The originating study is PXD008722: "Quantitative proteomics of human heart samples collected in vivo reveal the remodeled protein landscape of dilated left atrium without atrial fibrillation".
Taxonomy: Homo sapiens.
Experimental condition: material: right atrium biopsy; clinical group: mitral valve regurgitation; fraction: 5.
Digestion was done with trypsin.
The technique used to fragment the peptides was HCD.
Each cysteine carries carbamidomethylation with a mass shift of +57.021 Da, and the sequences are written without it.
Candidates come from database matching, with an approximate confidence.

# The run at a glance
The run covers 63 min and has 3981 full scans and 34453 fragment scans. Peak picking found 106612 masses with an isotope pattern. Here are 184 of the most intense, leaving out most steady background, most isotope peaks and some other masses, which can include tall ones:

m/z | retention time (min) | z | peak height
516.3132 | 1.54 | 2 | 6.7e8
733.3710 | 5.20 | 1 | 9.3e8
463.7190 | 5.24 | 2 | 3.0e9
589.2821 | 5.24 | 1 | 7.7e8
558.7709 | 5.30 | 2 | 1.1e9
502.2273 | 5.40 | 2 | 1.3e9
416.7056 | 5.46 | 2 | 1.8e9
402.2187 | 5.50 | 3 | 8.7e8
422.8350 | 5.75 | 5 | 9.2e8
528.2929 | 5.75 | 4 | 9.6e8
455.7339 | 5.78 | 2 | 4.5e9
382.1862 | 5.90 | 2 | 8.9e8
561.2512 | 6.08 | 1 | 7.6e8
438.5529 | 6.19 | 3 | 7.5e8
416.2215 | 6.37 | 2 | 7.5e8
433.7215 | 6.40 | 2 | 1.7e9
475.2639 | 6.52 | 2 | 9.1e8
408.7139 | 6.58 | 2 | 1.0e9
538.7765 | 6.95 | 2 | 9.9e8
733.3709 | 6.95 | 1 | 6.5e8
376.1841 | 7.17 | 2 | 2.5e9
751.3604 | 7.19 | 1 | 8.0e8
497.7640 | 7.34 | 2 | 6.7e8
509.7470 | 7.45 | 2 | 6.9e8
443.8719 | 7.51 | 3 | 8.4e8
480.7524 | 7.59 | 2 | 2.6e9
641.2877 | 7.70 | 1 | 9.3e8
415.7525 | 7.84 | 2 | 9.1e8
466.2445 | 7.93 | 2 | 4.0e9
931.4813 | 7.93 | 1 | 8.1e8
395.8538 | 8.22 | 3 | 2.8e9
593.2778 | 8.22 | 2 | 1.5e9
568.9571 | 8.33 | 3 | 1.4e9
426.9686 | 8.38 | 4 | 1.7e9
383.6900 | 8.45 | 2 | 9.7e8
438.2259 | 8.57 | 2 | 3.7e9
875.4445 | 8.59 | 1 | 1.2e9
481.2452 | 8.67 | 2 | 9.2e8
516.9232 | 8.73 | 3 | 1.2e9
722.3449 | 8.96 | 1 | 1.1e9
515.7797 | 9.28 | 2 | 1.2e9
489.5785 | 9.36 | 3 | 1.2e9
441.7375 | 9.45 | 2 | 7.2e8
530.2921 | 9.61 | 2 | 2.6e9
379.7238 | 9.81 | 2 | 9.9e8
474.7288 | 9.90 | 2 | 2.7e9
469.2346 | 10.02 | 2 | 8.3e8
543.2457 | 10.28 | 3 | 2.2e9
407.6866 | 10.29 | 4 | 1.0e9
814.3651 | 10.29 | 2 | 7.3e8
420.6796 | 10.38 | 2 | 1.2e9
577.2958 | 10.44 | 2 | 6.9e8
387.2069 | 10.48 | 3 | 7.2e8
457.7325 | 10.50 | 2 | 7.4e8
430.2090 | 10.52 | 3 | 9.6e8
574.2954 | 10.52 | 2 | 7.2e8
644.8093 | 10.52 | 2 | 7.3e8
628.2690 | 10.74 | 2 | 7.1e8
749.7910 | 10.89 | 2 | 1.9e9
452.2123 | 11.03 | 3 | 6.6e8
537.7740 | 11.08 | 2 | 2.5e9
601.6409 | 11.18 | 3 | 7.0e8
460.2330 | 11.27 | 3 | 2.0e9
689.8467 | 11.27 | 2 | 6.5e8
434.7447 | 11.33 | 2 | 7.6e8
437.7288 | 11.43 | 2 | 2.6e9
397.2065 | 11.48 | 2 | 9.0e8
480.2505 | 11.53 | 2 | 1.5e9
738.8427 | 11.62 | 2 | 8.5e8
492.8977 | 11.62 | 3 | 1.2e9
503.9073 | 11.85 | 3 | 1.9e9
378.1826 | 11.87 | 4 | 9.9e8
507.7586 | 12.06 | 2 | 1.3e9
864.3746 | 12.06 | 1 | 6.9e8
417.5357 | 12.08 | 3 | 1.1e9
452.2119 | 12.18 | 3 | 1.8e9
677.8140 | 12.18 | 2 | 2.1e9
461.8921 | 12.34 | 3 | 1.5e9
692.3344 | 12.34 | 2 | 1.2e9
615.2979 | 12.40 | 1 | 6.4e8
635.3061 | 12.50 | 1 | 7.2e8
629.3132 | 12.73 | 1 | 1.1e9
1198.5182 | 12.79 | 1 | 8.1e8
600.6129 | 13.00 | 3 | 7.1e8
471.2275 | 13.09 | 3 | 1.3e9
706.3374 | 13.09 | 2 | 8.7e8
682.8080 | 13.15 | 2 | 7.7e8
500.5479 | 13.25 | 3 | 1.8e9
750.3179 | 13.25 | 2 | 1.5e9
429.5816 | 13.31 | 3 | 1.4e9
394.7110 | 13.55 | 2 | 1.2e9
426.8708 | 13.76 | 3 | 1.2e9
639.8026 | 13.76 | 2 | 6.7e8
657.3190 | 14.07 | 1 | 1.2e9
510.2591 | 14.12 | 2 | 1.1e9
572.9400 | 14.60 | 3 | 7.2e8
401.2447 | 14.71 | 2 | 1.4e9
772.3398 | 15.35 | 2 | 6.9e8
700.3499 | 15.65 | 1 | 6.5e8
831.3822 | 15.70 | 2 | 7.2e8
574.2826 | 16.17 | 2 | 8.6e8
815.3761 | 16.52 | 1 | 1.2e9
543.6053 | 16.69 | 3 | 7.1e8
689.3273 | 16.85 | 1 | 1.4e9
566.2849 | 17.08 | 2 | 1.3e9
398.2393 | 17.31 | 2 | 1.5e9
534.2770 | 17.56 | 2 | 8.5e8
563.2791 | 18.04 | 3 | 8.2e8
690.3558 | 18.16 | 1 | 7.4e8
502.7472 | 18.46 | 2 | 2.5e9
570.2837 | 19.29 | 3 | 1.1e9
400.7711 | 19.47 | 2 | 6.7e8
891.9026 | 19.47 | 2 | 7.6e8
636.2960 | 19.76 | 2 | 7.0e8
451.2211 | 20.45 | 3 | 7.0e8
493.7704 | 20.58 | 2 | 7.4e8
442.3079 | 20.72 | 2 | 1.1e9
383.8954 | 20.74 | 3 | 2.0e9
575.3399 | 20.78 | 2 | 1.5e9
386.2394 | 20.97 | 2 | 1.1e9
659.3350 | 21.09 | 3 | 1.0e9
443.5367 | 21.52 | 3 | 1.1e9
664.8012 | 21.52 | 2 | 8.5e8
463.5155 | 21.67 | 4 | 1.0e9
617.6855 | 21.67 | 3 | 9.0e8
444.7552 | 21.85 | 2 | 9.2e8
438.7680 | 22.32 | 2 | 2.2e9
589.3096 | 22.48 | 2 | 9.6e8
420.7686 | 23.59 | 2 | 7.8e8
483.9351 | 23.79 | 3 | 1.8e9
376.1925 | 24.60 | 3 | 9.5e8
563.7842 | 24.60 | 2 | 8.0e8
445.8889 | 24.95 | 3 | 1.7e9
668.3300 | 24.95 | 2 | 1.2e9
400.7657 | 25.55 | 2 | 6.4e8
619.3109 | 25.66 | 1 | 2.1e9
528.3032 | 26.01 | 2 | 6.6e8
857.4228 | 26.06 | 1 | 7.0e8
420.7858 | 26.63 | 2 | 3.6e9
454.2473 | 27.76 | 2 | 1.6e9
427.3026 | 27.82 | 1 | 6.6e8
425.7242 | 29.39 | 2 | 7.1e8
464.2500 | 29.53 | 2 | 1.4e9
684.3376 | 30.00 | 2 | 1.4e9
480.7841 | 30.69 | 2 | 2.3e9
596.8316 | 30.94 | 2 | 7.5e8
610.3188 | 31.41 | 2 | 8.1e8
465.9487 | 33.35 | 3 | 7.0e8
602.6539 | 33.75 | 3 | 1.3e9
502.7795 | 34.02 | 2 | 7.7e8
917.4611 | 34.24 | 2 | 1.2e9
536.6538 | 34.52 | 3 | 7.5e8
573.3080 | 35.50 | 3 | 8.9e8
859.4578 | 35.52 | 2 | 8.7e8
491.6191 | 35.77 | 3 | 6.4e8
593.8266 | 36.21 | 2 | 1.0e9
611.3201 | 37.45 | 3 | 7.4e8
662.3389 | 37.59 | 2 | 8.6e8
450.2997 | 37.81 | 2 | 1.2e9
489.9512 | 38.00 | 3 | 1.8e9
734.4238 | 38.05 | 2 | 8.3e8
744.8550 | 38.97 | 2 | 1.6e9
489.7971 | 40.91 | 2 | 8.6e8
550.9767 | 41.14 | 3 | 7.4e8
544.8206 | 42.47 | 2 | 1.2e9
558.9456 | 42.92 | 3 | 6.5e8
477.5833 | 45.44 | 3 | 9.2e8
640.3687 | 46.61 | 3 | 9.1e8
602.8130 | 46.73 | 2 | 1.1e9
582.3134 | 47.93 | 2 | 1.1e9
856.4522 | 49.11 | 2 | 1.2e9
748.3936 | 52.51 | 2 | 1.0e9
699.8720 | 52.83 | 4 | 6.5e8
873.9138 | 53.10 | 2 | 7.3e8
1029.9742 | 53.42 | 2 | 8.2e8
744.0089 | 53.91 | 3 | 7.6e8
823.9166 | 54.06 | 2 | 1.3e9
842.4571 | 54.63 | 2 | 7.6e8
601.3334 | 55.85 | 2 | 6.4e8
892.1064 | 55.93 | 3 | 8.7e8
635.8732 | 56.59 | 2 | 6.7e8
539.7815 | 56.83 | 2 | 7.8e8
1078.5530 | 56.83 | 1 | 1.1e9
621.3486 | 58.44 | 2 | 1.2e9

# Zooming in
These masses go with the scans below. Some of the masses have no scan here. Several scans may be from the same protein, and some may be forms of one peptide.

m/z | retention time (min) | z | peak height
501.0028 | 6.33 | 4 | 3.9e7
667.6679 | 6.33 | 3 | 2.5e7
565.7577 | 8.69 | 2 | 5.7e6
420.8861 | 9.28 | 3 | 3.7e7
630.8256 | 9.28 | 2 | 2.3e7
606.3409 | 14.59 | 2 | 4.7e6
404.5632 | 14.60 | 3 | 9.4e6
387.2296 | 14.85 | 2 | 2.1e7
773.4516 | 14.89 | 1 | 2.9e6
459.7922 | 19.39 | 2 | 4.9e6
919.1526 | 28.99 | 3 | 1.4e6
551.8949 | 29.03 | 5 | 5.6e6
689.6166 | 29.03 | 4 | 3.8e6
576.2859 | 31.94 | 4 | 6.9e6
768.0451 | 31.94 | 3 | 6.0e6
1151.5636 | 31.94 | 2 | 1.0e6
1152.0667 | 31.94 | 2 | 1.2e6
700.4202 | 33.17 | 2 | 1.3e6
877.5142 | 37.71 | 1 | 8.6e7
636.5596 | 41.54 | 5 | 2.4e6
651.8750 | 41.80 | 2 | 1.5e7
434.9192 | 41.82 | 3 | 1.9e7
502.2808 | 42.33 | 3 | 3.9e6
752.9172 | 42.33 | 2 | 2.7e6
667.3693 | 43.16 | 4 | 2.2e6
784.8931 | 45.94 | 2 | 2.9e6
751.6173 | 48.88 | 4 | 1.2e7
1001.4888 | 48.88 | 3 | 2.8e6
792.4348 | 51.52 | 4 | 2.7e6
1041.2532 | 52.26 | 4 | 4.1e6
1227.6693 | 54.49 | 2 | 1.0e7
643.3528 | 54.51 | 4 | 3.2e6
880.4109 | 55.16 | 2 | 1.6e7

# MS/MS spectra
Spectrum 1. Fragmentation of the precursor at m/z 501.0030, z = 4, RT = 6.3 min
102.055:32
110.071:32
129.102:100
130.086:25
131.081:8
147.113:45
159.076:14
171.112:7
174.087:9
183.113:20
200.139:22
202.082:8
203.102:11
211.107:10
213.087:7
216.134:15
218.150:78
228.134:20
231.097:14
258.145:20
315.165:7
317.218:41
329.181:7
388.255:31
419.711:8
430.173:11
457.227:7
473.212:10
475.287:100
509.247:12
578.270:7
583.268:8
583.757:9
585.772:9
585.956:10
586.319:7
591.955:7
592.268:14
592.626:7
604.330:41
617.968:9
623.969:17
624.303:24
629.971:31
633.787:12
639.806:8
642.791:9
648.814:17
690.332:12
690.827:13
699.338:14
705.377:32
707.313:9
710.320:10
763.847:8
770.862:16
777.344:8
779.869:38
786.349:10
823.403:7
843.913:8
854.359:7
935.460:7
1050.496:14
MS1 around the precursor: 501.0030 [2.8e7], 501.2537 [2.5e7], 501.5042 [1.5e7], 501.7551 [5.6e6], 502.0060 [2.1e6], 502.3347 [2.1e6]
Marked peaks:
147.113  y1
218.150  y2
317.218  y3
388.255  y4
475.287  y5
604.330  y6
705.377  y7
935.460  y9
1050.496  y10
779.869  y15++
843.913  y16++
591.955  y17+++
629.971  y18+++
228.134  b2
315.165  b3
823.403  b8
648.814  b12++
699.338  b13++
129.102  y1-H2O
130.086  y1-NH3
586.319  y6-H2O
770.862  y15-H2O++
211.107  b2-NH3
639.806  b12-H2O++
690.332  b13-H2O++
690.827  b13-NH3++
200.139  a2
131.081  SA-CO internal
159.076  SA internal
171.112  AV internal
174.087  NS-CO internal
202.082  NS internal
203.102  TE-CO internal
213.087  TE-H2O internal
216.134  SK internal
231.097  TE internal
258.145  SAV internal
329.181  SAVA internal
102.055  imm. E
110.071  imm. H
Sequences that fit:
* INSKGEGHKDTETESAVAK (firm)
Source protein: Titin (TTN, Q8WZ42)

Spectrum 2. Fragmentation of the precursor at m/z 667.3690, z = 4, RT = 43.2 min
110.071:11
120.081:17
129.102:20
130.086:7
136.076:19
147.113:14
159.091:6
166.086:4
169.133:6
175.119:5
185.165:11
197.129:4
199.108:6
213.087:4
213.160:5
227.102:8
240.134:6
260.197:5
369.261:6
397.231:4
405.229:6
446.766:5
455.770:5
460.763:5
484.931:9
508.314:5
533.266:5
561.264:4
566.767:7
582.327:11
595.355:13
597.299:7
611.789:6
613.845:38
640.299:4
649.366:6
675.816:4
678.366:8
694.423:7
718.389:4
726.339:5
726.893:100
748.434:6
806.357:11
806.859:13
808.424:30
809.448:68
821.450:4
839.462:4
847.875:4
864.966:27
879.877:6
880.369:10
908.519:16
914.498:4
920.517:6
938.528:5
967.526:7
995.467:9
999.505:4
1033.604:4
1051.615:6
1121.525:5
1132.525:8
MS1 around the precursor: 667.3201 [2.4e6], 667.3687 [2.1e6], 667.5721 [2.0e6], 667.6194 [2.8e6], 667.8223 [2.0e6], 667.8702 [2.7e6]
Marked peaks:
175.119  y1
533.266  y5
613.845  y11++
678.366  y12++
726.893  y13++
484.931  y13+++
808.424  y14++
864.966  y15++
914.498  y16++
718.389  y19+++
839.462  b7
938.528  b8
1051.615  b9
240.134  b2-H2O
821.450  b7-H2O
920.517  b8-H2O
460.763  b8-H2O++
1033.604  b9-H2O
169.133  PV-CO internal
197.129  PV internal
199.108  PE-CO internal
213.087  PD internal
227.102  PE internal
136.076  imm. Y
Sequences that fit:
* EKQKPDIVLYPEPVRVLEGETAR (good)
Source protein: Titin (TTN, Q8WZ42)
Likely also present: LVRPEVDVM[Oxidation]CTAFHDNEETFLK (4+), giving y1 147.113, b2 213.160, y2 260.197, b3 369.261, y4 508.314, b5 595.355, b6 694.423, b7 809.448, b8 908.519, y8 995.467, y9 1132.525

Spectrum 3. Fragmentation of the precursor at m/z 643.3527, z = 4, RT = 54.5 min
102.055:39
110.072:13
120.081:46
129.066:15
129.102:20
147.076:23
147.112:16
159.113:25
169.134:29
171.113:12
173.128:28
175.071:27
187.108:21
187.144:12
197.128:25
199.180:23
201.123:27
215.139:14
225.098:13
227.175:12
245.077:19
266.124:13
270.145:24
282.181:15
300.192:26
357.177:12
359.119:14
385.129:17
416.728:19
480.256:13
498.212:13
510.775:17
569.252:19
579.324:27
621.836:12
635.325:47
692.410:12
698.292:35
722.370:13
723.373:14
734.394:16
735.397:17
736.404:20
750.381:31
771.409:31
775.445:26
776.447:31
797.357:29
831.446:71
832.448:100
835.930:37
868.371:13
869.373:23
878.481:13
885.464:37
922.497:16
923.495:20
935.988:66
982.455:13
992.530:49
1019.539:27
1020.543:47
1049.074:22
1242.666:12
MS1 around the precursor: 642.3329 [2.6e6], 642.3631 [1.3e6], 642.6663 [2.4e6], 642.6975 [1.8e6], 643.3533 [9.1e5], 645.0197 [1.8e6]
Marked peaks:
147.112  y1
750.381  y6
878.481  y7
1242.666  y10
621.836  y10++
771.409  y13++
835.930  y14++
885.464  y15++
935.988  y16++
992.530  y17++
1049.074  y18++
175.071  b2
129.102  y1-H2O
635.325  y5-H2O
270.145  b3-H2O
357.177  b4-H2O
147.076  a2
282.181  ISV-H2O internal
300.192  ISV internal
102.055  imm. E
110.072  imm. H
120.081  imm. F
Sequences that fit:
* SSISVILTVEAVEHQVKPMFVEK (firm)
Source protein: Titin (TTN, Q8WZ42)

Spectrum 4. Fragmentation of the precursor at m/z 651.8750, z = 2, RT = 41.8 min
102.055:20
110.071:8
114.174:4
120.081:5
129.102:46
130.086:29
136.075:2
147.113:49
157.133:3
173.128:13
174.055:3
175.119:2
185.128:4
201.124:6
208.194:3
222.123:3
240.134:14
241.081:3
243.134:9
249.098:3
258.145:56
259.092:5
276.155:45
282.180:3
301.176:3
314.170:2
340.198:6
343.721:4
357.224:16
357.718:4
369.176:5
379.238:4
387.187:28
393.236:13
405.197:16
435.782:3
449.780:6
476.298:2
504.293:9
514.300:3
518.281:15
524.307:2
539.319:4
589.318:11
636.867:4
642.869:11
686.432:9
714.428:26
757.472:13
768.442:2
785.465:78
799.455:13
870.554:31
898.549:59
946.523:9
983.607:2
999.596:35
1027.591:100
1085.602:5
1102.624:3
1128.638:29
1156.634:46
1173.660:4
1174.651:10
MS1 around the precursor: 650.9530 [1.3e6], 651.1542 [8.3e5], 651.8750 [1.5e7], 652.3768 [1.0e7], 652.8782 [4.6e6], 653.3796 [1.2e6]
Marked peaks:
147.113  y1
276.155  y2
405.197  y3
518.281  y4
589.318  y5
799.455  y7
946.523  y8
1102.624  y9
201.124  b2
357.224  b3
504.293  b4
301.176  b5++
714.428  b6
357.718  b6++
785.465  b7
393.236  b7++
898.549  b8
449.780  b8++
1027.591  b9
514.300  b9++
1156.634  b10
129.102  y1-H2O
130.086  y1-NH3
258.145  y2-H2O
387.187  y3-H2O
1085.602  y9-NH3
340.198  b3-NH3
768.442  b7-NH3
173.128  a2
476.298  a4
686.432  a6
757.472  a7
870.554  a8
999.596  a9
1128.638  a10
642.869  parent-H2O++
157.133  LA-CO internal
185.128  LA internal
241.081  EE-H2O internal
243.134  LE internal
259.092  EE internal
282.180  PLA internal
314.170  ALE internal
524.307  PLALE internal
102.055  imm. E
120.081  imm. F
Sequences that fit:
* SLRFPLALEEK (firm)
Source protein: Titin (TTN, Q8WZ42)

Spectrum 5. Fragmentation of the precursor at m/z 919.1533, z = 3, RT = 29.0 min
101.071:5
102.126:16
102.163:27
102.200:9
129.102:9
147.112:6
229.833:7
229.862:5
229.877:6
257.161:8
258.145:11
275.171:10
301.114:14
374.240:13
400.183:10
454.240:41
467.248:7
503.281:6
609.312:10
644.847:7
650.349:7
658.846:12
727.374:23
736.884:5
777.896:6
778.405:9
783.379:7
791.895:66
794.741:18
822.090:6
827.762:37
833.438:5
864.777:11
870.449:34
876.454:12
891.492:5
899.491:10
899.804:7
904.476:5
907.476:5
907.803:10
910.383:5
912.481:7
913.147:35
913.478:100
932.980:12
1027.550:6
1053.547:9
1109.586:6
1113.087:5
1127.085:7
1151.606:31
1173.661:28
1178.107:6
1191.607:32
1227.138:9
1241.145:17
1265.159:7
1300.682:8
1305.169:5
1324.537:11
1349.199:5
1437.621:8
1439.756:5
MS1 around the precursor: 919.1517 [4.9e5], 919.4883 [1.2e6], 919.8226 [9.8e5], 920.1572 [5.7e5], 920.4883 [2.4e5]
Marked peaks:
147.112  y1
275.171  y2
374.240  y3
503.281  y4
650.349  y5
778.405  y6
891.492  y7
1173.661  y10
1439.756  y12
1151.606  y19++
454.240  b4
467.248  b8++
609.312  b10++
658.846  b11++
727.374  b12++
791.895  b13++
932.980  b16++
1053.547  b18++
1127.085  b19++
1191.607  b20++
1241.145  b21++
1305.169  b22++
129.102  y1-H2O
257.161  y2-H2O
258.145  y2-NH3
783.379  b13-NH3++
913.147  parent-H2O+++
913.478  parent-NH3+++
101.071  imm. Q
Sequences that fit:
* RAPEPRPEFHVHEPGKLQFEVQK (firm)
Source protein: Titin (TTN, Q8WZ42)

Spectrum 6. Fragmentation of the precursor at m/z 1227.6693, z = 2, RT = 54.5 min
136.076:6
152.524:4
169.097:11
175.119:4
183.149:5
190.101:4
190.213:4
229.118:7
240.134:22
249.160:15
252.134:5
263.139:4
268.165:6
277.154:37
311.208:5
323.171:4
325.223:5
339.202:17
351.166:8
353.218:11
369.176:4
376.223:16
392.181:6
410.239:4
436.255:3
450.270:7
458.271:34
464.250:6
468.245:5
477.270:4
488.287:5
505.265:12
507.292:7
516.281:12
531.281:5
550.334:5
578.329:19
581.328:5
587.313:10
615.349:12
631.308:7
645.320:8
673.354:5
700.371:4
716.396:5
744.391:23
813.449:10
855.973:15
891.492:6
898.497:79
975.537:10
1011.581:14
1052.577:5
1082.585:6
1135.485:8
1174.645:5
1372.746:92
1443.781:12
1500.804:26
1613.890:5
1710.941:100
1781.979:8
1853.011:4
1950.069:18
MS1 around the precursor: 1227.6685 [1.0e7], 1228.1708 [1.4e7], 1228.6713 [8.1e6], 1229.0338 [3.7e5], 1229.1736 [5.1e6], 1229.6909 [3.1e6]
Marked peaks:
175.119  y1
458.271  y4
587.313  y5
898.497  y8
1011.581  y9
1174.645  y10
1372.746  y12
1443.781  y13
1500.804  y14
1613.890  y15
1710.941  y16
855.973  y16++
1781.979  y17
891.492  y17++
1853.011  y18
1950.069  y19
975.537  y19++
277.154  b2
376.223  b3
505.265  b4
673.354  b6
744.391  b7
1082.585  b11
249.160  a2
477.270  a4
716.396  a7
169.097  PA internal
229.118  VE internal
240.134  PAA internal
263.139  YV internal
268.165  PLG internal
339.202  APLG internal
353.218  AAPL internal
369.176  EPAA internal
392.181  YVE internal
436.255  PLGAP internal
450.270  PAAPL internal
507.292  PAAPLG internal
136.076  imm. Y
Sequences that fit:
* LYVEPAAPLGAPTYIPTLEPVSR (firm)
Source protein: Titin (TTN, Q8WZ42)

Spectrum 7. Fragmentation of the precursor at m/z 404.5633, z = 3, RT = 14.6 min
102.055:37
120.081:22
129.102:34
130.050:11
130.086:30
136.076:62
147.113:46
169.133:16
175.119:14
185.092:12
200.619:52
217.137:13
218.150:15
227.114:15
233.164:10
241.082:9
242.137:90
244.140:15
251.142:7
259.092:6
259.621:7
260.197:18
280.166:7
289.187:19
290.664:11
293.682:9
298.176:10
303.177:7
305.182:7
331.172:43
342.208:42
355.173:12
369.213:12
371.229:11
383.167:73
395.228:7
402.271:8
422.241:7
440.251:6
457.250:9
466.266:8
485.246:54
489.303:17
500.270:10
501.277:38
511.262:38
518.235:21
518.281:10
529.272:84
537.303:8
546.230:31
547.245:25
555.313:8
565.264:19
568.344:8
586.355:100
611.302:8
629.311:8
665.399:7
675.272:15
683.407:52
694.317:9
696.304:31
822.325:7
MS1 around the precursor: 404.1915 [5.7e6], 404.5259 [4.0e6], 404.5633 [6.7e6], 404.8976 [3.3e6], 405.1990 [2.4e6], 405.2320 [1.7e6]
Marked peaks:
147.113  y1
218.150  y2
289.187  y3
402.271  y4
489.303  y5
586.355  y6
293.682  y6++
683.407  y7
342.208  y7++
244.140  b2
331.172  b3
529.272  b5
129.102  y1-H2O
130.086  y1-NH3
568.344  y6-H2O
665.399  y7-H2O
227.114  b2-NH3
511.262  b5-H2O
303.177  a3
501.277  a5
280.166  PSI-H2O internal
298.176  PSI internal
369.213  PSIA internal
395.228  PPSI internal
440.251  PSIAA internal
466.266  PPSIA internal
537.303  PPSIAA internal
Sequences that fit:
* SRSPTPPSIAAK (firm)
Source protein: Titin (TTN, Q8WZ42)

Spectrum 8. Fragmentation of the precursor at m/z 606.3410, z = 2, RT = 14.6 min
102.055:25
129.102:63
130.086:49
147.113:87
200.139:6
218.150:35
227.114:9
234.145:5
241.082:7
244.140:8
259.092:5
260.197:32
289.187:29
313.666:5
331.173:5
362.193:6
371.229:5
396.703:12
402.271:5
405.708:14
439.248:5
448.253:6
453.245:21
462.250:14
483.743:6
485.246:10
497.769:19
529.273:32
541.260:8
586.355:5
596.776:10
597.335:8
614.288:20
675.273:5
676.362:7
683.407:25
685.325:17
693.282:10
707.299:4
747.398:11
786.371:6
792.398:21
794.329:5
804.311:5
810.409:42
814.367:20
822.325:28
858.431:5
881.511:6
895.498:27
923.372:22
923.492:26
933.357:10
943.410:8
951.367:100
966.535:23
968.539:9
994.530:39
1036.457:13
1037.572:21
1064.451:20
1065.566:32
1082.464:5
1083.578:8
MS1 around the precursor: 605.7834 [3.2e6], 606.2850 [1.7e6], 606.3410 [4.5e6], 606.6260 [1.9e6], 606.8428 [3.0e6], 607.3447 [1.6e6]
The same neutral mass as scan 7, at another charge and at about the same time. The peaks in common include that scan's b3, b5, y1, y2, y3, y4, y6 and y7.
Marked peaks:
147.113  y1
218.150  y2
289.187  y3
402.271  y4
586.355  y6
683.407  y7
881.511  y9
968.539  y10
244.140  b2
331.173  b3
529.273  b5
313.666  b6++
362.193  b7++
810.409  b8
405.708  b8++
923.492  b9
462.250  b9++
994.530  b10
497.769  b10++
1065.566  b11
129.102  y1-H2O
130.086  y1-NH3
200.139  y2-H2O
227.114  b2-NH3
792.398  b8-H2O
396.703  b8-H2O++
453.245  b9-H2O++
895.498  a9
966.535  a10
1037.572  a11
597.335  parent-H2O++
Sequences that fit:
* SRSPTPPSIAAK (firm)
Source protein: Titin (TTN, Q8WZ42)
Likely also present: EDRYEEEIK (2+), giving y2 260.197, b5 693.282, b6 822.325, b7 951.367, b8 1064.451

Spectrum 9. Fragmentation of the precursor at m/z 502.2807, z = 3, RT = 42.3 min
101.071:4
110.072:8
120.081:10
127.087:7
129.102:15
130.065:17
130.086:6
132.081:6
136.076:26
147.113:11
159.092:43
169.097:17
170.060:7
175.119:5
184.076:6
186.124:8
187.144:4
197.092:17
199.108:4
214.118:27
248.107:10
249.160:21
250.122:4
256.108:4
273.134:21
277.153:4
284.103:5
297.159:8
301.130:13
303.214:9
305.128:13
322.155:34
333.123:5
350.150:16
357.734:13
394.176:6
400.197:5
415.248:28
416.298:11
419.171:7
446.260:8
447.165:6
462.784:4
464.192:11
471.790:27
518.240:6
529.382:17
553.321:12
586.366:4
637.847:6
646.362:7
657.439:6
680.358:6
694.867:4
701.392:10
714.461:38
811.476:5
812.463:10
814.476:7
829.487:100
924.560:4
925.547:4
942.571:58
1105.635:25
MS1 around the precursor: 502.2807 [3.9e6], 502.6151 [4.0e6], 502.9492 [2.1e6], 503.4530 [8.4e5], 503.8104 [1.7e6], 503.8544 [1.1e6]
Marked peaks:
147.113  y1
303.214  y2
416.298  y3
529.382  y4
657.439  y5
714.461  y6
357.734  y6++
829.487  y7
415.248  y7++
942.571  y8
471.790  y8++
1105.635  y9
553.321  y9++
646.362  y10++
214.118  b2
400.197  b3
129.102  y1-H2O
130.086  y1-NH3
812.463  y7-NH3
925.547  y8-NH3
637.847  y10-NH3++
694.867  y11-NH3++
197.092  b2-NH3
186.124  a2
249.160  YL-CO internal
273.134  NW-CO internal
277.153  YL internal
301.130  NW internal
322.155  WY-CO internal
350.150  WY internal
464.192  NWY internal
101.071  imm. Q
136.076  imm. Y
159.092  imm. W
Sequences that fit:
* VNWYLN[Deamidated]GQLIRK (firm)
Source protein: Titin (TTN, Q8WZ42)

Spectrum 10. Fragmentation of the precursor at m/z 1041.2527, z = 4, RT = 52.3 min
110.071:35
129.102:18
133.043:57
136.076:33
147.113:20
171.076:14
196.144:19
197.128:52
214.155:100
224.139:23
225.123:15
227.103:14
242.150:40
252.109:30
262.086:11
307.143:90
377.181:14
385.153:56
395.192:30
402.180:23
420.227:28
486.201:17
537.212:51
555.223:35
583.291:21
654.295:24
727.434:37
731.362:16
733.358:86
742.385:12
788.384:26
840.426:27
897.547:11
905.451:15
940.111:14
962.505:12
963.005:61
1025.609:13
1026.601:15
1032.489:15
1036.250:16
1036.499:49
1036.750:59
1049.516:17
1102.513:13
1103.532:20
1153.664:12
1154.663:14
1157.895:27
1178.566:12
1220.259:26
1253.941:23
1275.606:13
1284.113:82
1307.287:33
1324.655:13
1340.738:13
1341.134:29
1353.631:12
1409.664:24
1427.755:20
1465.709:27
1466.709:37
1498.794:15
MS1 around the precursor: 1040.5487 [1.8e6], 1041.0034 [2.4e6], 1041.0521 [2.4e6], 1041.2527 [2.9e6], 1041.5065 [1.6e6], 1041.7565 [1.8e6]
Marked peaks:
147.113  y1
307.143  y2
420.227  y3
583.291  y4
840.426  y7
1465.709  y12
733.358  y12++
1178.566  y21++
1284.113  y23++
1341.134  y24++
1409.664  y25++
940.111  y25+++
1103.532  y29+++
1157.895  y30+++
242.150  b2
402.180  b3
129.102  y1-H2O
1275.606  y23-NH3++
224.139  b2-H2O
225.123  b2-NH3
385.153  b3-NH3
486.201  b4-NH3
1324.655  b11-H2O
731.362  b12-H2O++
788.384  b13-H2O++
214.155  a2
1036.250  parent-H2O++++
1036.499  parent-NH3++++
252.109  HN internal
262.086  CT internal
110.071  imm. H
133.043  imm. C(cam)
136.076  imm. Y
1036.750  parent-NH3++++ 13C
1466.709  y12 13C
Sequences that fit:
* QLCTSVYYTIIHNPNGSGTFIVNDPQREDSGLYICK as its M+2 isotope (good)
Source protein: Titin (TTN, Q8WZ42)

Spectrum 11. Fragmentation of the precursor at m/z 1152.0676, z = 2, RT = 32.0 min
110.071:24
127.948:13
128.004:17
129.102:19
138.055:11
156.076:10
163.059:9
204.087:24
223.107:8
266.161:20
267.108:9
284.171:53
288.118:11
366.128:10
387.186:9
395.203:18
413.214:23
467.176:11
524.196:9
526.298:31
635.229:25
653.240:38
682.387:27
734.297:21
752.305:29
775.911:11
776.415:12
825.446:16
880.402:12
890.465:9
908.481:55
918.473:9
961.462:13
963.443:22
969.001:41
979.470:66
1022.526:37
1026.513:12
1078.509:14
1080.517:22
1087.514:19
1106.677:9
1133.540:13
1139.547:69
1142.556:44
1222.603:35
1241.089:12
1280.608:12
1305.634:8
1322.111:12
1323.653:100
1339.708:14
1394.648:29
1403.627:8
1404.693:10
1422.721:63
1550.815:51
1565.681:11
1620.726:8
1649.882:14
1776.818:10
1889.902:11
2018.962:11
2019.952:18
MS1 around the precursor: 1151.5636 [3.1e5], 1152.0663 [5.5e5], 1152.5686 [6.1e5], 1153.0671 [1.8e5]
Marked peaks:
284.171  y2
413.214  y3
526.298  y4
682.387  y6
908.481  y8
1022.526  y9
1222.603  y11
1323.653  y12
1422.721  y13
1550.815  y14
775.911  y14++
1649.882  y15
825.446  y15++
918.473  y17++
969.001  y18++
1026.513  y19++
366.128  b3
467.176  b4
524.196  b5
653.240  b6
752.305  b7
880.402  b8
979.470  b9
1080.517  b10
1280.608  b12
1394.648  b13
1620.726  b15
1776.818  b17
1889.902  b18
2018.962  b19
1078.509  b20++
129.102  y1-H2O
266.161  y2-H2O
395.203  y3-H2O
890.465  y8-H2O
1305.634  y12-H2O
635.229  b6-H2O
734.297  b7-H2O
961.462  b9-H2O
1133.540  b11-H2O
223.107  a2
1142.556  parent-H2O++
267.108  EH internal
288.118  TGE internal
387.186  TGEV internal
110.071  imm. H
776.415  y14++ 13C
2019.952  b19 13C
Sequences that fit:
* SYDTGEVKVTAENPEGVIEHK as its M+1 isotope (firm)
Source protein: Titin (TTN, Q8WZ42)

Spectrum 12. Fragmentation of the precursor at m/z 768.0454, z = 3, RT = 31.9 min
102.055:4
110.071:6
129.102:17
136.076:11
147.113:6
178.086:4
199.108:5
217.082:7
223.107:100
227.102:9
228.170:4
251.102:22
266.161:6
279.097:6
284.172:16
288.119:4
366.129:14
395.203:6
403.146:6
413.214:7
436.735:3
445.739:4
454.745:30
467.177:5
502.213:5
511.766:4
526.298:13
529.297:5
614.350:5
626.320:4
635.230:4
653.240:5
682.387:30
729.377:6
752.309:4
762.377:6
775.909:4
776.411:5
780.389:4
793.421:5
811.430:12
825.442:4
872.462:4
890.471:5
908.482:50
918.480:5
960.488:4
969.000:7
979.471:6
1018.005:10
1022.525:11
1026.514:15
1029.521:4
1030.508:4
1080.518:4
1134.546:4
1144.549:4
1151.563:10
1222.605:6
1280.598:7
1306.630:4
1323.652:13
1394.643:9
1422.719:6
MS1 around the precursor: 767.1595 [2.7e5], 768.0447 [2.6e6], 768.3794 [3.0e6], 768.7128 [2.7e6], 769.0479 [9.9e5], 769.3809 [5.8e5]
Marked peaks:
147.113  y1
284.172  y2
413.214  y3
526.298  y4
682.387  y6
811.430  y7
908.482  y8
454.745  y8++
1022.525  y9
511.766  y9++
1222.605  y11
1323.652  y12
1422.719  y13
775.909  y14++
825.442  y15++
918.480  y17++
969.000  y18++
1026.514  y19++
251.102  b2
366.129  b3
467.177  b4
653.240  b6
752.309  b7
979.471  b9
1080.518  b10
1151.563  b11
1280.598  b12
1394.643  b13
129.102  y1-H2O
266.161  y2-H2O
395.203  y3-H2O
793.421  y7-H2O
890.471  y8-H2O
445.739  y8-H2O++
1306.630  y12-NH3
960.488  y18-NH3++
1018.005  y19-NH3++
635.230  b6-H2O
223.107  a2
199.108  PE-CO internal
217.082  DT internal
227.102  PE internal
228.170  VK internal
279.097  YD internal
288.119  TGE internal
403.146  DTGE internal
102.055  imm. E
110.071  imm. H
136.076  imm. Y
776.411  y14++ 13C
Sequences that fit:
* SYDTGEVKVTAENPEGVIEHK (firm)
Source protein: Titin (TTN, Q8WZ42)

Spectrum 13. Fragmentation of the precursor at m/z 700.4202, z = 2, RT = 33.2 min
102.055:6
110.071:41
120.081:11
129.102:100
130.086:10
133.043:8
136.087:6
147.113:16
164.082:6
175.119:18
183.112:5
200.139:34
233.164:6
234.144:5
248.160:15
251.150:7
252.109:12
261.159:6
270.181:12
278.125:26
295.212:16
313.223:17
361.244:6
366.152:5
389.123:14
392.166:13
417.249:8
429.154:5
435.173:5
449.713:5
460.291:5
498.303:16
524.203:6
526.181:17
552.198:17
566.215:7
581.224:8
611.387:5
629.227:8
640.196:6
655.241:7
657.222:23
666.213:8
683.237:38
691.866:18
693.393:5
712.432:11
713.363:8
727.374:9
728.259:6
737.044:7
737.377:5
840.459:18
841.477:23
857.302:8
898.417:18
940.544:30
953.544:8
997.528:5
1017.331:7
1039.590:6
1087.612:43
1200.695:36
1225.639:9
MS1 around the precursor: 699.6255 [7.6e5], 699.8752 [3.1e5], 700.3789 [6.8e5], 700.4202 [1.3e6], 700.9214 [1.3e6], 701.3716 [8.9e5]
Marked peaks:
147.113  y1
248.160  y2
361.244  y3
498.303  y4
611.387  y5
712.432  y6
841.477  y7
940.544  y8
1087.612  y9
1200.695  y10
200.139  b2
313.223  b3
460.291  b4
1039.590  b9
129.102  y1-H2O
130.086  y1-NH3
183.112  b2-NH3
295.212  b3-H2O
102.055  imm. E
110.071  imm. H
120.081  imm. F
Sequences that fit:
* AKLFVETLHITK (firm)
Source protein: Titin (TTN, Q8WZ42)

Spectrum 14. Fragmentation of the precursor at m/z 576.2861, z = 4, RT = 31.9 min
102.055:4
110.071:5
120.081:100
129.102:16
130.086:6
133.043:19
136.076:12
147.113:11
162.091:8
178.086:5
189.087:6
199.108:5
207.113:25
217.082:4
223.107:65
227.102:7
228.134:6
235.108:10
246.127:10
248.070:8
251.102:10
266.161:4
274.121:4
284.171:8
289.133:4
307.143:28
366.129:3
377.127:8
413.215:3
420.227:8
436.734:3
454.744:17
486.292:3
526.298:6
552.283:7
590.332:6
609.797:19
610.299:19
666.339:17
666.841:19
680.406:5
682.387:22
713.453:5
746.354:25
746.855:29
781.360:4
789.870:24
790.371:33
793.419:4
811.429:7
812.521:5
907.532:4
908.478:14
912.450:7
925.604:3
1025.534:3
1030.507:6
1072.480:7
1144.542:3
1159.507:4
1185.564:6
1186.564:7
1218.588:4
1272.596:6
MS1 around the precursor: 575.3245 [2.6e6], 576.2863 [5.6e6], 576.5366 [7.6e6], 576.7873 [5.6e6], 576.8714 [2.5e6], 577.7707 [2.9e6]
Same neutral mass as scan 12, at another charge and at about the same time. The peaks in common include scan 12's y1, y2, y3, y4, y6, y7, y8 and y8++.
Marked peaks:
147.113  y1
284.171  y2
413.215  y3
207.113  y3++
526.298  y4
682.387  y6
228.134  y6+++
811.429  y7
908.478  y8
454.744  y8++
251.102  b2
366.129  b3
746.354  b14++
129.102  y1-H2O
130.086  y1-NH3
266.161  y2-H2O
793.419  y7-H2O
223.107  a2
102.055  imm. E
110.071  imm. H
136.076  imm. Y
746.855  b14++ 13C
Sequences that fit:
* SYDTGEVKVTAENPEGVIEHK (good)
Source protein: Titin (TTN, Q8WZ42)

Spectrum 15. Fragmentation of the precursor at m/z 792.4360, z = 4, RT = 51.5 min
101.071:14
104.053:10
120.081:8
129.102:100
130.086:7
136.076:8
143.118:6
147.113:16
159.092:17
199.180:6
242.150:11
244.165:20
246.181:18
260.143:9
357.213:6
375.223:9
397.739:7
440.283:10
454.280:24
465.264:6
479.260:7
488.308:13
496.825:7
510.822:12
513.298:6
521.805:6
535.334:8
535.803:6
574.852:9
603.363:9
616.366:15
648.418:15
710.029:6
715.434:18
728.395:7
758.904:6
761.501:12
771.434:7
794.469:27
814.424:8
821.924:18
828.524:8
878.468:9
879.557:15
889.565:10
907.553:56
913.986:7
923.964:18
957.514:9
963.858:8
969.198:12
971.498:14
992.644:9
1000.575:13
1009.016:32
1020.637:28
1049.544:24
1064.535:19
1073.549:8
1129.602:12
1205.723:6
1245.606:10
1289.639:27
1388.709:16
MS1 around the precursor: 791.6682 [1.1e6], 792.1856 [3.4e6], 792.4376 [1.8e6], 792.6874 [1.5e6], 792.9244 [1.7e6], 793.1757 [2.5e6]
Marked peaks:
147.113  y1
246.181  y2
375.223  y3
488.308  y4
616.366  y5
715.434  y6
828.524  y7
1000.575  y9
1129.602  y10
1289.639  y11
1388.709  y12
758.904  y13++
923.964  y16++
1009.016  y18++
969.198  y26+++
260.143  b2
513.298  b4
794.469  b7
397.739  b7++
907.553  b8
454.280  b8++
1020.637  b9
510.822  b9++
574.852  b10++
1205.723  b11
603.363  b11++
129.102  y1-H2O
130.086  y1-NH3
357.213  y3-H2O
814.424  y14-NH3++
971.498  y17-H2O++
1064.535  y19-NH3++
879.557  a8
992.644  a9
242.150  LQ internal
535.334  PRPIA internal
648.418  PRPIAI internal
101.071  imm. Q
104.053  imm. M
Sequences that fit:
* MKPRPIAILQGLSDQKVCEGDIVQLEVK as its M+2 isotope (firm)
Source protein: Titin (TTN, Q8WZ42)

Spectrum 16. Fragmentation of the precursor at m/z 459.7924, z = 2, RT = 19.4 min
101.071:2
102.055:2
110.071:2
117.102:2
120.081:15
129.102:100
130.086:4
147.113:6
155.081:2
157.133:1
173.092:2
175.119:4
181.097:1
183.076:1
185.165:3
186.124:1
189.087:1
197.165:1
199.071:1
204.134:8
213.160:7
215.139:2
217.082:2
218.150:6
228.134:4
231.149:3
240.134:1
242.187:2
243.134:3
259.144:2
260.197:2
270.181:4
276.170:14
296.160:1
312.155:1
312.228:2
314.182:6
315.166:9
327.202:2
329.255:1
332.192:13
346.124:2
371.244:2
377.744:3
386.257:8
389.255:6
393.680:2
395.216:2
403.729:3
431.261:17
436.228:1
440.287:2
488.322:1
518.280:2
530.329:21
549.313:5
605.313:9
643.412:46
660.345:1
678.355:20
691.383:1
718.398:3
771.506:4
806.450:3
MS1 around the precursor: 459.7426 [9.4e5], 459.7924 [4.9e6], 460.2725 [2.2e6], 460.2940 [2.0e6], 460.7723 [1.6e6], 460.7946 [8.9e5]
Marked peaks:
147.113  y1
204.134  y2
332.192  y3
431.261  y4
530.329  y5
643.412  y6
771.506  y7
386.257  y7++
276.170  b2
389.255  b3
488.322  b4
129.102  y1-H2O
130.086  y1-NH3
186.124  y2-H2O
314.182  y3-H2O
315.166  y3-NH3
377.744  y7-NH3++
259.144  b2-NH3
371.244  b3-H2O
185.165  IV-CO internal
213.160  IV internal
228.134  VQ internal
242.187  KI internal
312.228  IVV internal
327.202  VVQ internal
440.287  IVVQ internal
101.071  imm. Q
120.081  imm. F
Sequences that fit:
* FKIVVQGK (firm)
Source protein: Titin (TTN, Q8WZ42)

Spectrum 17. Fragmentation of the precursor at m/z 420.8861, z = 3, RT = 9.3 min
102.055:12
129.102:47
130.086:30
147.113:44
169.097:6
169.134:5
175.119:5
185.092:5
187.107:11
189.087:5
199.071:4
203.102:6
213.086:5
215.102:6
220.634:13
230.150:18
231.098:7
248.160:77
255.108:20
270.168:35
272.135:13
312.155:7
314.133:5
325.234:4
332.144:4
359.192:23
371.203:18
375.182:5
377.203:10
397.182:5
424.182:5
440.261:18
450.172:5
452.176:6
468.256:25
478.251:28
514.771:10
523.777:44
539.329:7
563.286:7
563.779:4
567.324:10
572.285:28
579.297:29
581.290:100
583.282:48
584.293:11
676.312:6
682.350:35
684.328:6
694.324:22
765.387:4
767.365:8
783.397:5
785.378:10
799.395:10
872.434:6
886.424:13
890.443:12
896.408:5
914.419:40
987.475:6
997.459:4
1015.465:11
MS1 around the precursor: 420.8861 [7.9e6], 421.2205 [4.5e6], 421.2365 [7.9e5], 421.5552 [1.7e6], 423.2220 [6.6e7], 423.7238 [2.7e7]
Marked peaks:
147.113  y1
248.160  y2
377.203  y3
478.251  y4
579.297  y5
694.324  y6
890.443  y8
523.777  y9++
581.290  y10++
215.102  b2
371.203  b3
468.256  b4
567.324  b5
682.350  b6
783.397  b7
129.102  y1-H2O
130.086  y1-NH3
230.150  y2-H2O
359.192  y3-H2O
676.312  y6-H2O
872.434  y8-H2O
514.771  y9-H2O++
572.285  y10-H2O++
765.387  b7-H2O
187.107  a2
440.261  a4
539.329  a5
185.092  TT-H2O internal
203.102  TT internal
213.086  TE-H2O internal
231.098  TE internal
272.135  DR internal
312.155  PVD internal
314.133  TTE-H2O internal
332.144  TTE internal
102.055  imm. E
Sequences that fit:
* VDRPVDTTETK (firm)
Source protein: Titin (TTN, Q8WZ42)

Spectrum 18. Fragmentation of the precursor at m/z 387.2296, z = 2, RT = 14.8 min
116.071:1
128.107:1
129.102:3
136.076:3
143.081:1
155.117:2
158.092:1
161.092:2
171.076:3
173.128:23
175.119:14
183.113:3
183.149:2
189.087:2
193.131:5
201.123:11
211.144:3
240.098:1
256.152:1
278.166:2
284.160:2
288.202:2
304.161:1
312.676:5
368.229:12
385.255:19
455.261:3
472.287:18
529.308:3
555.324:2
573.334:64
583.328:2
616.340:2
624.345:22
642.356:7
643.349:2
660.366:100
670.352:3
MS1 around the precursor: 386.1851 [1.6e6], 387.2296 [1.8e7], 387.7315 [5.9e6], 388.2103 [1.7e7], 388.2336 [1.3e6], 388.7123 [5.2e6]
Marked peaks:
175.119  y1
288.202  y2
385.255  y3
472.287  y4
573.334  y5
660.366  y6
201.123  b2
158.092  y1-NH3
368.229  y3-NH3
455.261  y4-NH3
555.324  y5-H2O
278.166  y5-H2O++
642.356  y6-H2O
183.113  b2-H2O
284.160  b3-H2O
173.128  a2
161.092  ST-CO internal
171.076  ST-H2O internal
183.149  PI-CO internal
189.087  ST internal
211.144  PI internal
Sequences that fit:
* ISTSPIR (firm)
Source protein: Titin (TTN, Q8WZ42)

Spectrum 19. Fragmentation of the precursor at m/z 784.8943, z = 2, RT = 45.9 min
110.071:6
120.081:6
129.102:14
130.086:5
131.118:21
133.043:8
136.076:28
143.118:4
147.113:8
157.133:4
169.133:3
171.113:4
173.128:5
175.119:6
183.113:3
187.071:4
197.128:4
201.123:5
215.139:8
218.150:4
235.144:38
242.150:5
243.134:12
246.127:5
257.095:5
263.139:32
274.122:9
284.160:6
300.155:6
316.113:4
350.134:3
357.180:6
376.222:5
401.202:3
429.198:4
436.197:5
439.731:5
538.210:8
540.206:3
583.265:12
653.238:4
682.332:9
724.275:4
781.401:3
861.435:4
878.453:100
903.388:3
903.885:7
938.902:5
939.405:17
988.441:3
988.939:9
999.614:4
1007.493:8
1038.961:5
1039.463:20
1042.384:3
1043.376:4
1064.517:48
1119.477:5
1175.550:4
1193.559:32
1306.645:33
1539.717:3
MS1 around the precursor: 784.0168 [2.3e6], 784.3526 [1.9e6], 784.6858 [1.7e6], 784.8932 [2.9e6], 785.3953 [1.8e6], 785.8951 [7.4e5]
Marked peaks:
175.119  y1
436.197  y3
583.265  y4
682.332  y5
781.401  y6
878.453  y7
439.731  y7++
1007.493  y8
1064.517  y9
1193.559  y10
1306.645  y11
263.139  b2
376.222  b3
861.435  y7-NH3
1175.550  y10-H2O
235.144  a2
169.133  PV-CO internal
187.071  EG internal
197.128  PV internal
215.139  LE-CO internal
243.134  LE internal
300.155  LEG internal
316.113  EGE internal
429.198  LEGE internal
120.081  imm. F
133.043  imm. C(cam)
136.076  imm. Y
Sequences that fit:
* YVLEGEPVVFTCR (firm)
Source protein: a variant or close relative of Titin (TTN, Q8WZ42)

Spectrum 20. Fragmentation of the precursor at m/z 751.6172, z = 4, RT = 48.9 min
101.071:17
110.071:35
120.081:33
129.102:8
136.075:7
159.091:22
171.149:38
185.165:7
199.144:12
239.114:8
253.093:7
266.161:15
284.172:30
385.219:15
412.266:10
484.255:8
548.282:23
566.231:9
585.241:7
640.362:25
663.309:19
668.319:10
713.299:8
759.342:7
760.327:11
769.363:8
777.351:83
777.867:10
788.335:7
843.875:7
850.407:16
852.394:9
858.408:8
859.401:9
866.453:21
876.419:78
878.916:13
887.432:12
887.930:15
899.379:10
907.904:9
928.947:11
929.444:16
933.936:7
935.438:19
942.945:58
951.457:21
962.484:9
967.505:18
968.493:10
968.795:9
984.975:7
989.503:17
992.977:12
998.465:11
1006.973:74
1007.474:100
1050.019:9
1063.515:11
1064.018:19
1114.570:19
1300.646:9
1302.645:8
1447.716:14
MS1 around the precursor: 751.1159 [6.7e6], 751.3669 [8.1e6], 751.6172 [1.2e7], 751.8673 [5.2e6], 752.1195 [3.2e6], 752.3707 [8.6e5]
Marked peaks:
284.172  y2
385.219  y3
548.282  y4
663.309  y5
777.351  y6
876.419  y7
989.503  y8
1302.645  y11
777.867  y13++
199.144  b2
412.266  b4
640.362  b6
866.453  b8
967.505  b9
484.255  b9++
1114.570  b10
1300.646  b11
1447.716  b12
850.407  b14++
878.916  b15++
942.945  b16++
1006.973  b17++
1063.515  b18++
129.102  y1-H2O
266.161  y2-H2O
759.342  y6-H2O
760.327  y6-NH3
858.408  y7-H2O
859.401  y7-NH3
935.438  y15-H2O++
933.936  b16-H2O++
998.465  b17-NH3++
171.149  a2
239.114  TH internal
253.093  HD internal
101.071  imm. Q
110.071  imm. H
120.081  imm. F
136.075  imm. Y
159.091  imm. W
1007.474  b17++ 13C
1064.018  b18++ 13C
Sequences that fit:
* VVGRPMPETFWFHDGQQIVNDYTHK as its M+2 isotope (firm)
Source protein: Titin (TTN, Q8WZ42)

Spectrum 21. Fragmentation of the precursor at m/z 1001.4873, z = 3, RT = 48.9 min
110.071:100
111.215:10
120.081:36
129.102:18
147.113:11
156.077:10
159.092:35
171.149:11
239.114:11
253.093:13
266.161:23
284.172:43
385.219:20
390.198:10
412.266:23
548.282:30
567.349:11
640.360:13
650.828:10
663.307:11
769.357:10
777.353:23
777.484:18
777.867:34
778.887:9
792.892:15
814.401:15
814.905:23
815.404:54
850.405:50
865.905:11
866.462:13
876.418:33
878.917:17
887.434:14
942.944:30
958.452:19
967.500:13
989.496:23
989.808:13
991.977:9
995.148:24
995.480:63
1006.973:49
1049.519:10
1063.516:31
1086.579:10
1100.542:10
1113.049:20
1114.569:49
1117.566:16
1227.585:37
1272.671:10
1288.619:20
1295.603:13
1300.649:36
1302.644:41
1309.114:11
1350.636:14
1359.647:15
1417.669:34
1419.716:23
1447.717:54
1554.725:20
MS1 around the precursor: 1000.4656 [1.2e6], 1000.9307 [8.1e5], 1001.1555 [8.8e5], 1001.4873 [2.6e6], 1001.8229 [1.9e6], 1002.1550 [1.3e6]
Marked peaks:
147.113  y1
284.172  y2
385.219  y3
548.282  y4
663.307  y5
777.353  y6
876.418  y7
989.496  y8
1117.566  y9
1302.644  y11
1417.669  y12
1554.725  y13
777.867  y13++
1295.603  y21++
412.266  b4
640.360  b6
866.462  b8
967.500  b9
1114.569  b10
1300.649  b11
650.828  b11++
1447.717  b12
792.892  b13++
850.405  b14++
878.917  b15++
942.944  b16++
1006.973  b17++
1063.516  b18++
1113.049  b19++
1227.585  b21++
1309.114  b22++
1359.647  b23++
129.102  y1-H2O
266.161  y2-H2O
1100.542  y9-NH3
769.357  y13-NH3++
1350.636  b23-H2O++
171.149  a2
1086.579  a10
1419.716  a12
995.148  parent-H2O+++
995.480  parent-NH3+++
239.114  TH internal
253.093  HD internal
110.071  imm. H
120.081  imm. F
159.092  imm. W
Sequences that fit:
* VVGRPMPETFWFHDGQQIVNDYTHK as its M+1 isotope (firm)
Source protein: Titin (TTN, Q8WZ42)

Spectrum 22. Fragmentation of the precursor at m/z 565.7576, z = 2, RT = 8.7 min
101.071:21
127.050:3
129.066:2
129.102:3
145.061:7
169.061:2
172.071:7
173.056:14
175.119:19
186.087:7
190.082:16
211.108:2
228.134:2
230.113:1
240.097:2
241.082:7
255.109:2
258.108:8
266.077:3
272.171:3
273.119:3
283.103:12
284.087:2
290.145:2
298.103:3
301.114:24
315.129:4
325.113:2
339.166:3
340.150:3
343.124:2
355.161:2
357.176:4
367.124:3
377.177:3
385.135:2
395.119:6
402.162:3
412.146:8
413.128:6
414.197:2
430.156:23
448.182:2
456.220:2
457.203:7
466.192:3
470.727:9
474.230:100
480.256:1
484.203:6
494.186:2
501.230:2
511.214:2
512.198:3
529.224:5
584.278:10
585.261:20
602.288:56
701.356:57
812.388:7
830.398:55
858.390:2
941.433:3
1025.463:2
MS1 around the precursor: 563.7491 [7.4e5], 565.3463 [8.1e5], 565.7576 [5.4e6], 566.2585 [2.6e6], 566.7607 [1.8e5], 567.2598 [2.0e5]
Marked peaks:
175.119  y1
290.145  y2
377.177  y3
474.230  y4
602.288  y5
701.356  y6
830.398  y7
173.056  b2
301.114  b3
430.156  b4
529.224  b5
456.220  y4-H2O
457.203  y4-NH3
584.278  y5-H2O
585.261  y5-NH3
812.388  y7-H2O
941.433  y8-NH3
470.727  y8-H2O++
283.103  b3-H2O
284.087  b3-NH3
412.146  b4-H2O
413.128  b4-NH3
511.214  b5-H2O
512.198  b5-NH3
145.061  a2
273.119  a3
402.162  a4
501.230  a5
186.087  GQ internal
228.134  VQ internal
230.113  QE-CO internal
240.097  QE-H2O internal
258.108  QE internal
315.129  GQE internal
339.166  QEV-H2O internal
357.176  QEV internal
414.197  GQEV internal
101.071  imm. Q
Sequences that fit:
* DGQEVQPSDR (firm)
Source protein: Titin (TTN, Q8WZ42)

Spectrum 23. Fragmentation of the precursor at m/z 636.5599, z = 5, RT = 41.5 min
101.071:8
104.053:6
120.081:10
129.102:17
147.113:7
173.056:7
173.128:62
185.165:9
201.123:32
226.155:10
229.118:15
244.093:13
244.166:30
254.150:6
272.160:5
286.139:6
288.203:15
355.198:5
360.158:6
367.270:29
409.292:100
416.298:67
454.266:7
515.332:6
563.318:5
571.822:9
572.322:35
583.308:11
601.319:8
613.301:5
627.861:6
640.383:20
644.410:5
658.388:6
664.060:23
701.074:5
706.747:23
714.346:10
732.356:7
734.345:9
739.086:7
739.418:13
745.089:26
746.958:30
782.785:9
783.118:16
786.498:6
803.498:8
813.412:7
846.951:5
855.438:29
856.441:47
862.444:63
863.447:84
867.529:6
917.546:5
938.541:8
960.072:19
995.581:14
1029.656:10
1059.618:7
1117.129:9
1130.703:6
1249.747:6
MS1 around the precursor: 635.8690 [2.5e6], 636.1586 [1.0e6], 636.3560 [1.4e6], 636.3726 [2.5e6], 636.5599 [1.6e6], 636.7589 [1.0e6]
Marked peaks:
147.113  y1
244.166  y2
1029.656  y9
515.332  y9++
1130.703  y10
746.958  y13++
803.498  y14++
867.529  y15++
960.072  y17++
640.383  y17+++
995.581  y18++
664.060  y18+++
1059.618  y20++
706.747  y20+++
1117.129  y21++
745.089  y21+++
782.785  y22+++
201.123  b2
272.160  b3
601.319  b6
732.356  b7
129.102  y1-H2O
226.155  y2-H2O
254.150  b3-H2O
355.198  b4-H2O
454.266  b5-H2O
583.308  b6-H2O
714.346  b7-H2O
813.412  b8-H2O
173.128  a2
244.093  DGA internal
286.139  IDG internal
360.158  VEM internal
101.071  imm. Q
104.053  imm. M
783.118  y22+++ 13C
Sequences that fit:
* SIATVEMVIDGAAGQQLPHKTPPRIPPKPK as its M+2 isotope (firm)
Source protein: Titin (TTN, Q8WZ42)

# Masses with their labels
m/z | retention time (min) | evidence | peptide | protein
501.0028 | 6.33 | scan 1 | INSKGEGHKDTETESAVAK | TTN
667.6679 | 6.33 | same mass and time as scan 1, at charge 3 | INSKGEGHKDTETESAVAK | TTN
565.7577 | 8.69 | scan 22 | DGQEVQPSDR | TTN
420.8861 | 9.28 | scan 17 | VDRPVDTTETK | TTN
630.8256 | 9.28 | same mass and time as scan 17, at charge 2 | VDRPVDTTETK | TTN
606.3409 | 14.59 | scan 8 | SRSPTPPSIAAK | TTN
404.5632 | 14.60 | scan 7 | SRSPTPPSIAAK | TTN
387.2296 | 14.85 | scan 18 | ISTSPIR | TTN
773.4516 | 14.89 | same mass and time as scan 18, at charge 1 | ISTSPIR | TTN
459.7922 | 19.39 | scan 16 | FKIVVQGK | TTN
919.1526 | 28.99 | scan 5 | RAPEPRPEFHVHEPGKLQFEVQK | TTN
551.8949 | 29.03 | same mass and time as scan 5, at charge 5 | RAPEPRPEFHVHEPGKLQFEVQK | TTN
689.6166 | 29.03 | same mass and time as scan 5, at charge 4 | RAPEPRPEFHVHEPGKLQFEVQK | TTN
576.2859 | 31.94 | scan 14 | SYDTGEVKVTAENPEGVIEHK | TTN
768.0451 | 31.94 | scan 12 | SYDTGEVKVTAENPEGVIEHK | TTN
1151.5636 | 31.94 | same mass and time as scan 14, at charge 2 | SYDTGEVKVTAENPEGVIEHK | TTN
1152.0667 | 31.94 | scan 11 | SYDTGEVKVTAENPEGVIEHK as its M+1 isotope | TTN
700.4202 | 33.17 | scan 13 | AKLFVETLHITK | TTN
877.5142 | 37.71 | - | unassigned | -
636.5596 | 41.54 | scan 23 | SIATVEMVIDGAAGQQLPHKTPPRIPPKPK as its M+2 isotope | TTN
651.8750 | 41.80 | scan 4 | SLRFPLALEEK | TTN
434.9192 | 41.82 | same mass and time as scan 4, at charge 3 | SLRFPLALEEK | TTN
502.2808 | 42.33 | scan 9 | VNWYLN[Deamidated]GQLIRK | TTN
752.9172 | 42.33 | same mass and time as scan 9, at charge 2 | VNWYLN[Deamidated]GQLIRK | TTN
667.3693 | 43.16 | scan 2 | EKQKPDIVLYPEPVRVLEGETAR | TTN
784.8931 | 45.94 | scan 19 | YVLEGEPVVFTCR | a variant or close relative of TTN
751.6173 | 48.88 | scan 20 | VVGRPMPETFWFHDGQQIVNDYTHK as its M+2 isotope | TTN
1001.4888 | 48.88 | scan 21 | VVGRPMPETFWFHDGQQIVNDYTHK as its M+1 isotope | TTN
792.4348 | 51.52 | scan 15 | MKPRPIAILQGLSDQKVCEGDIVQLEVK as its M+2 isotope | TTN
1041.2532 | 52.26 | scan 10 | QLCTSVYYTIIHNPNGSGTFIVNDPQREDSGLYICK as its M+2 isotope | TTN
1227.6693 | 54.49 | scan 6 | LYVEPAAPLGAPTYIPTLEPVSR | TTN
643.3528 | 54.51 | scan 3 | SSISVILTVEAVEHQVKPMFVEK | TTN
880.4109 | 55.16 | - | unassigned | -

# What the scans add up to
- Scans 1, 2, 3, 4, 5, 6, 7, 8, 9, 10, 11, 12, 13, 14, 15, 16, 17, 18, 19, 20, 21, 22 and 23: 19 peptides of Titin (TTN, Q8WZ42) or of its close relatives.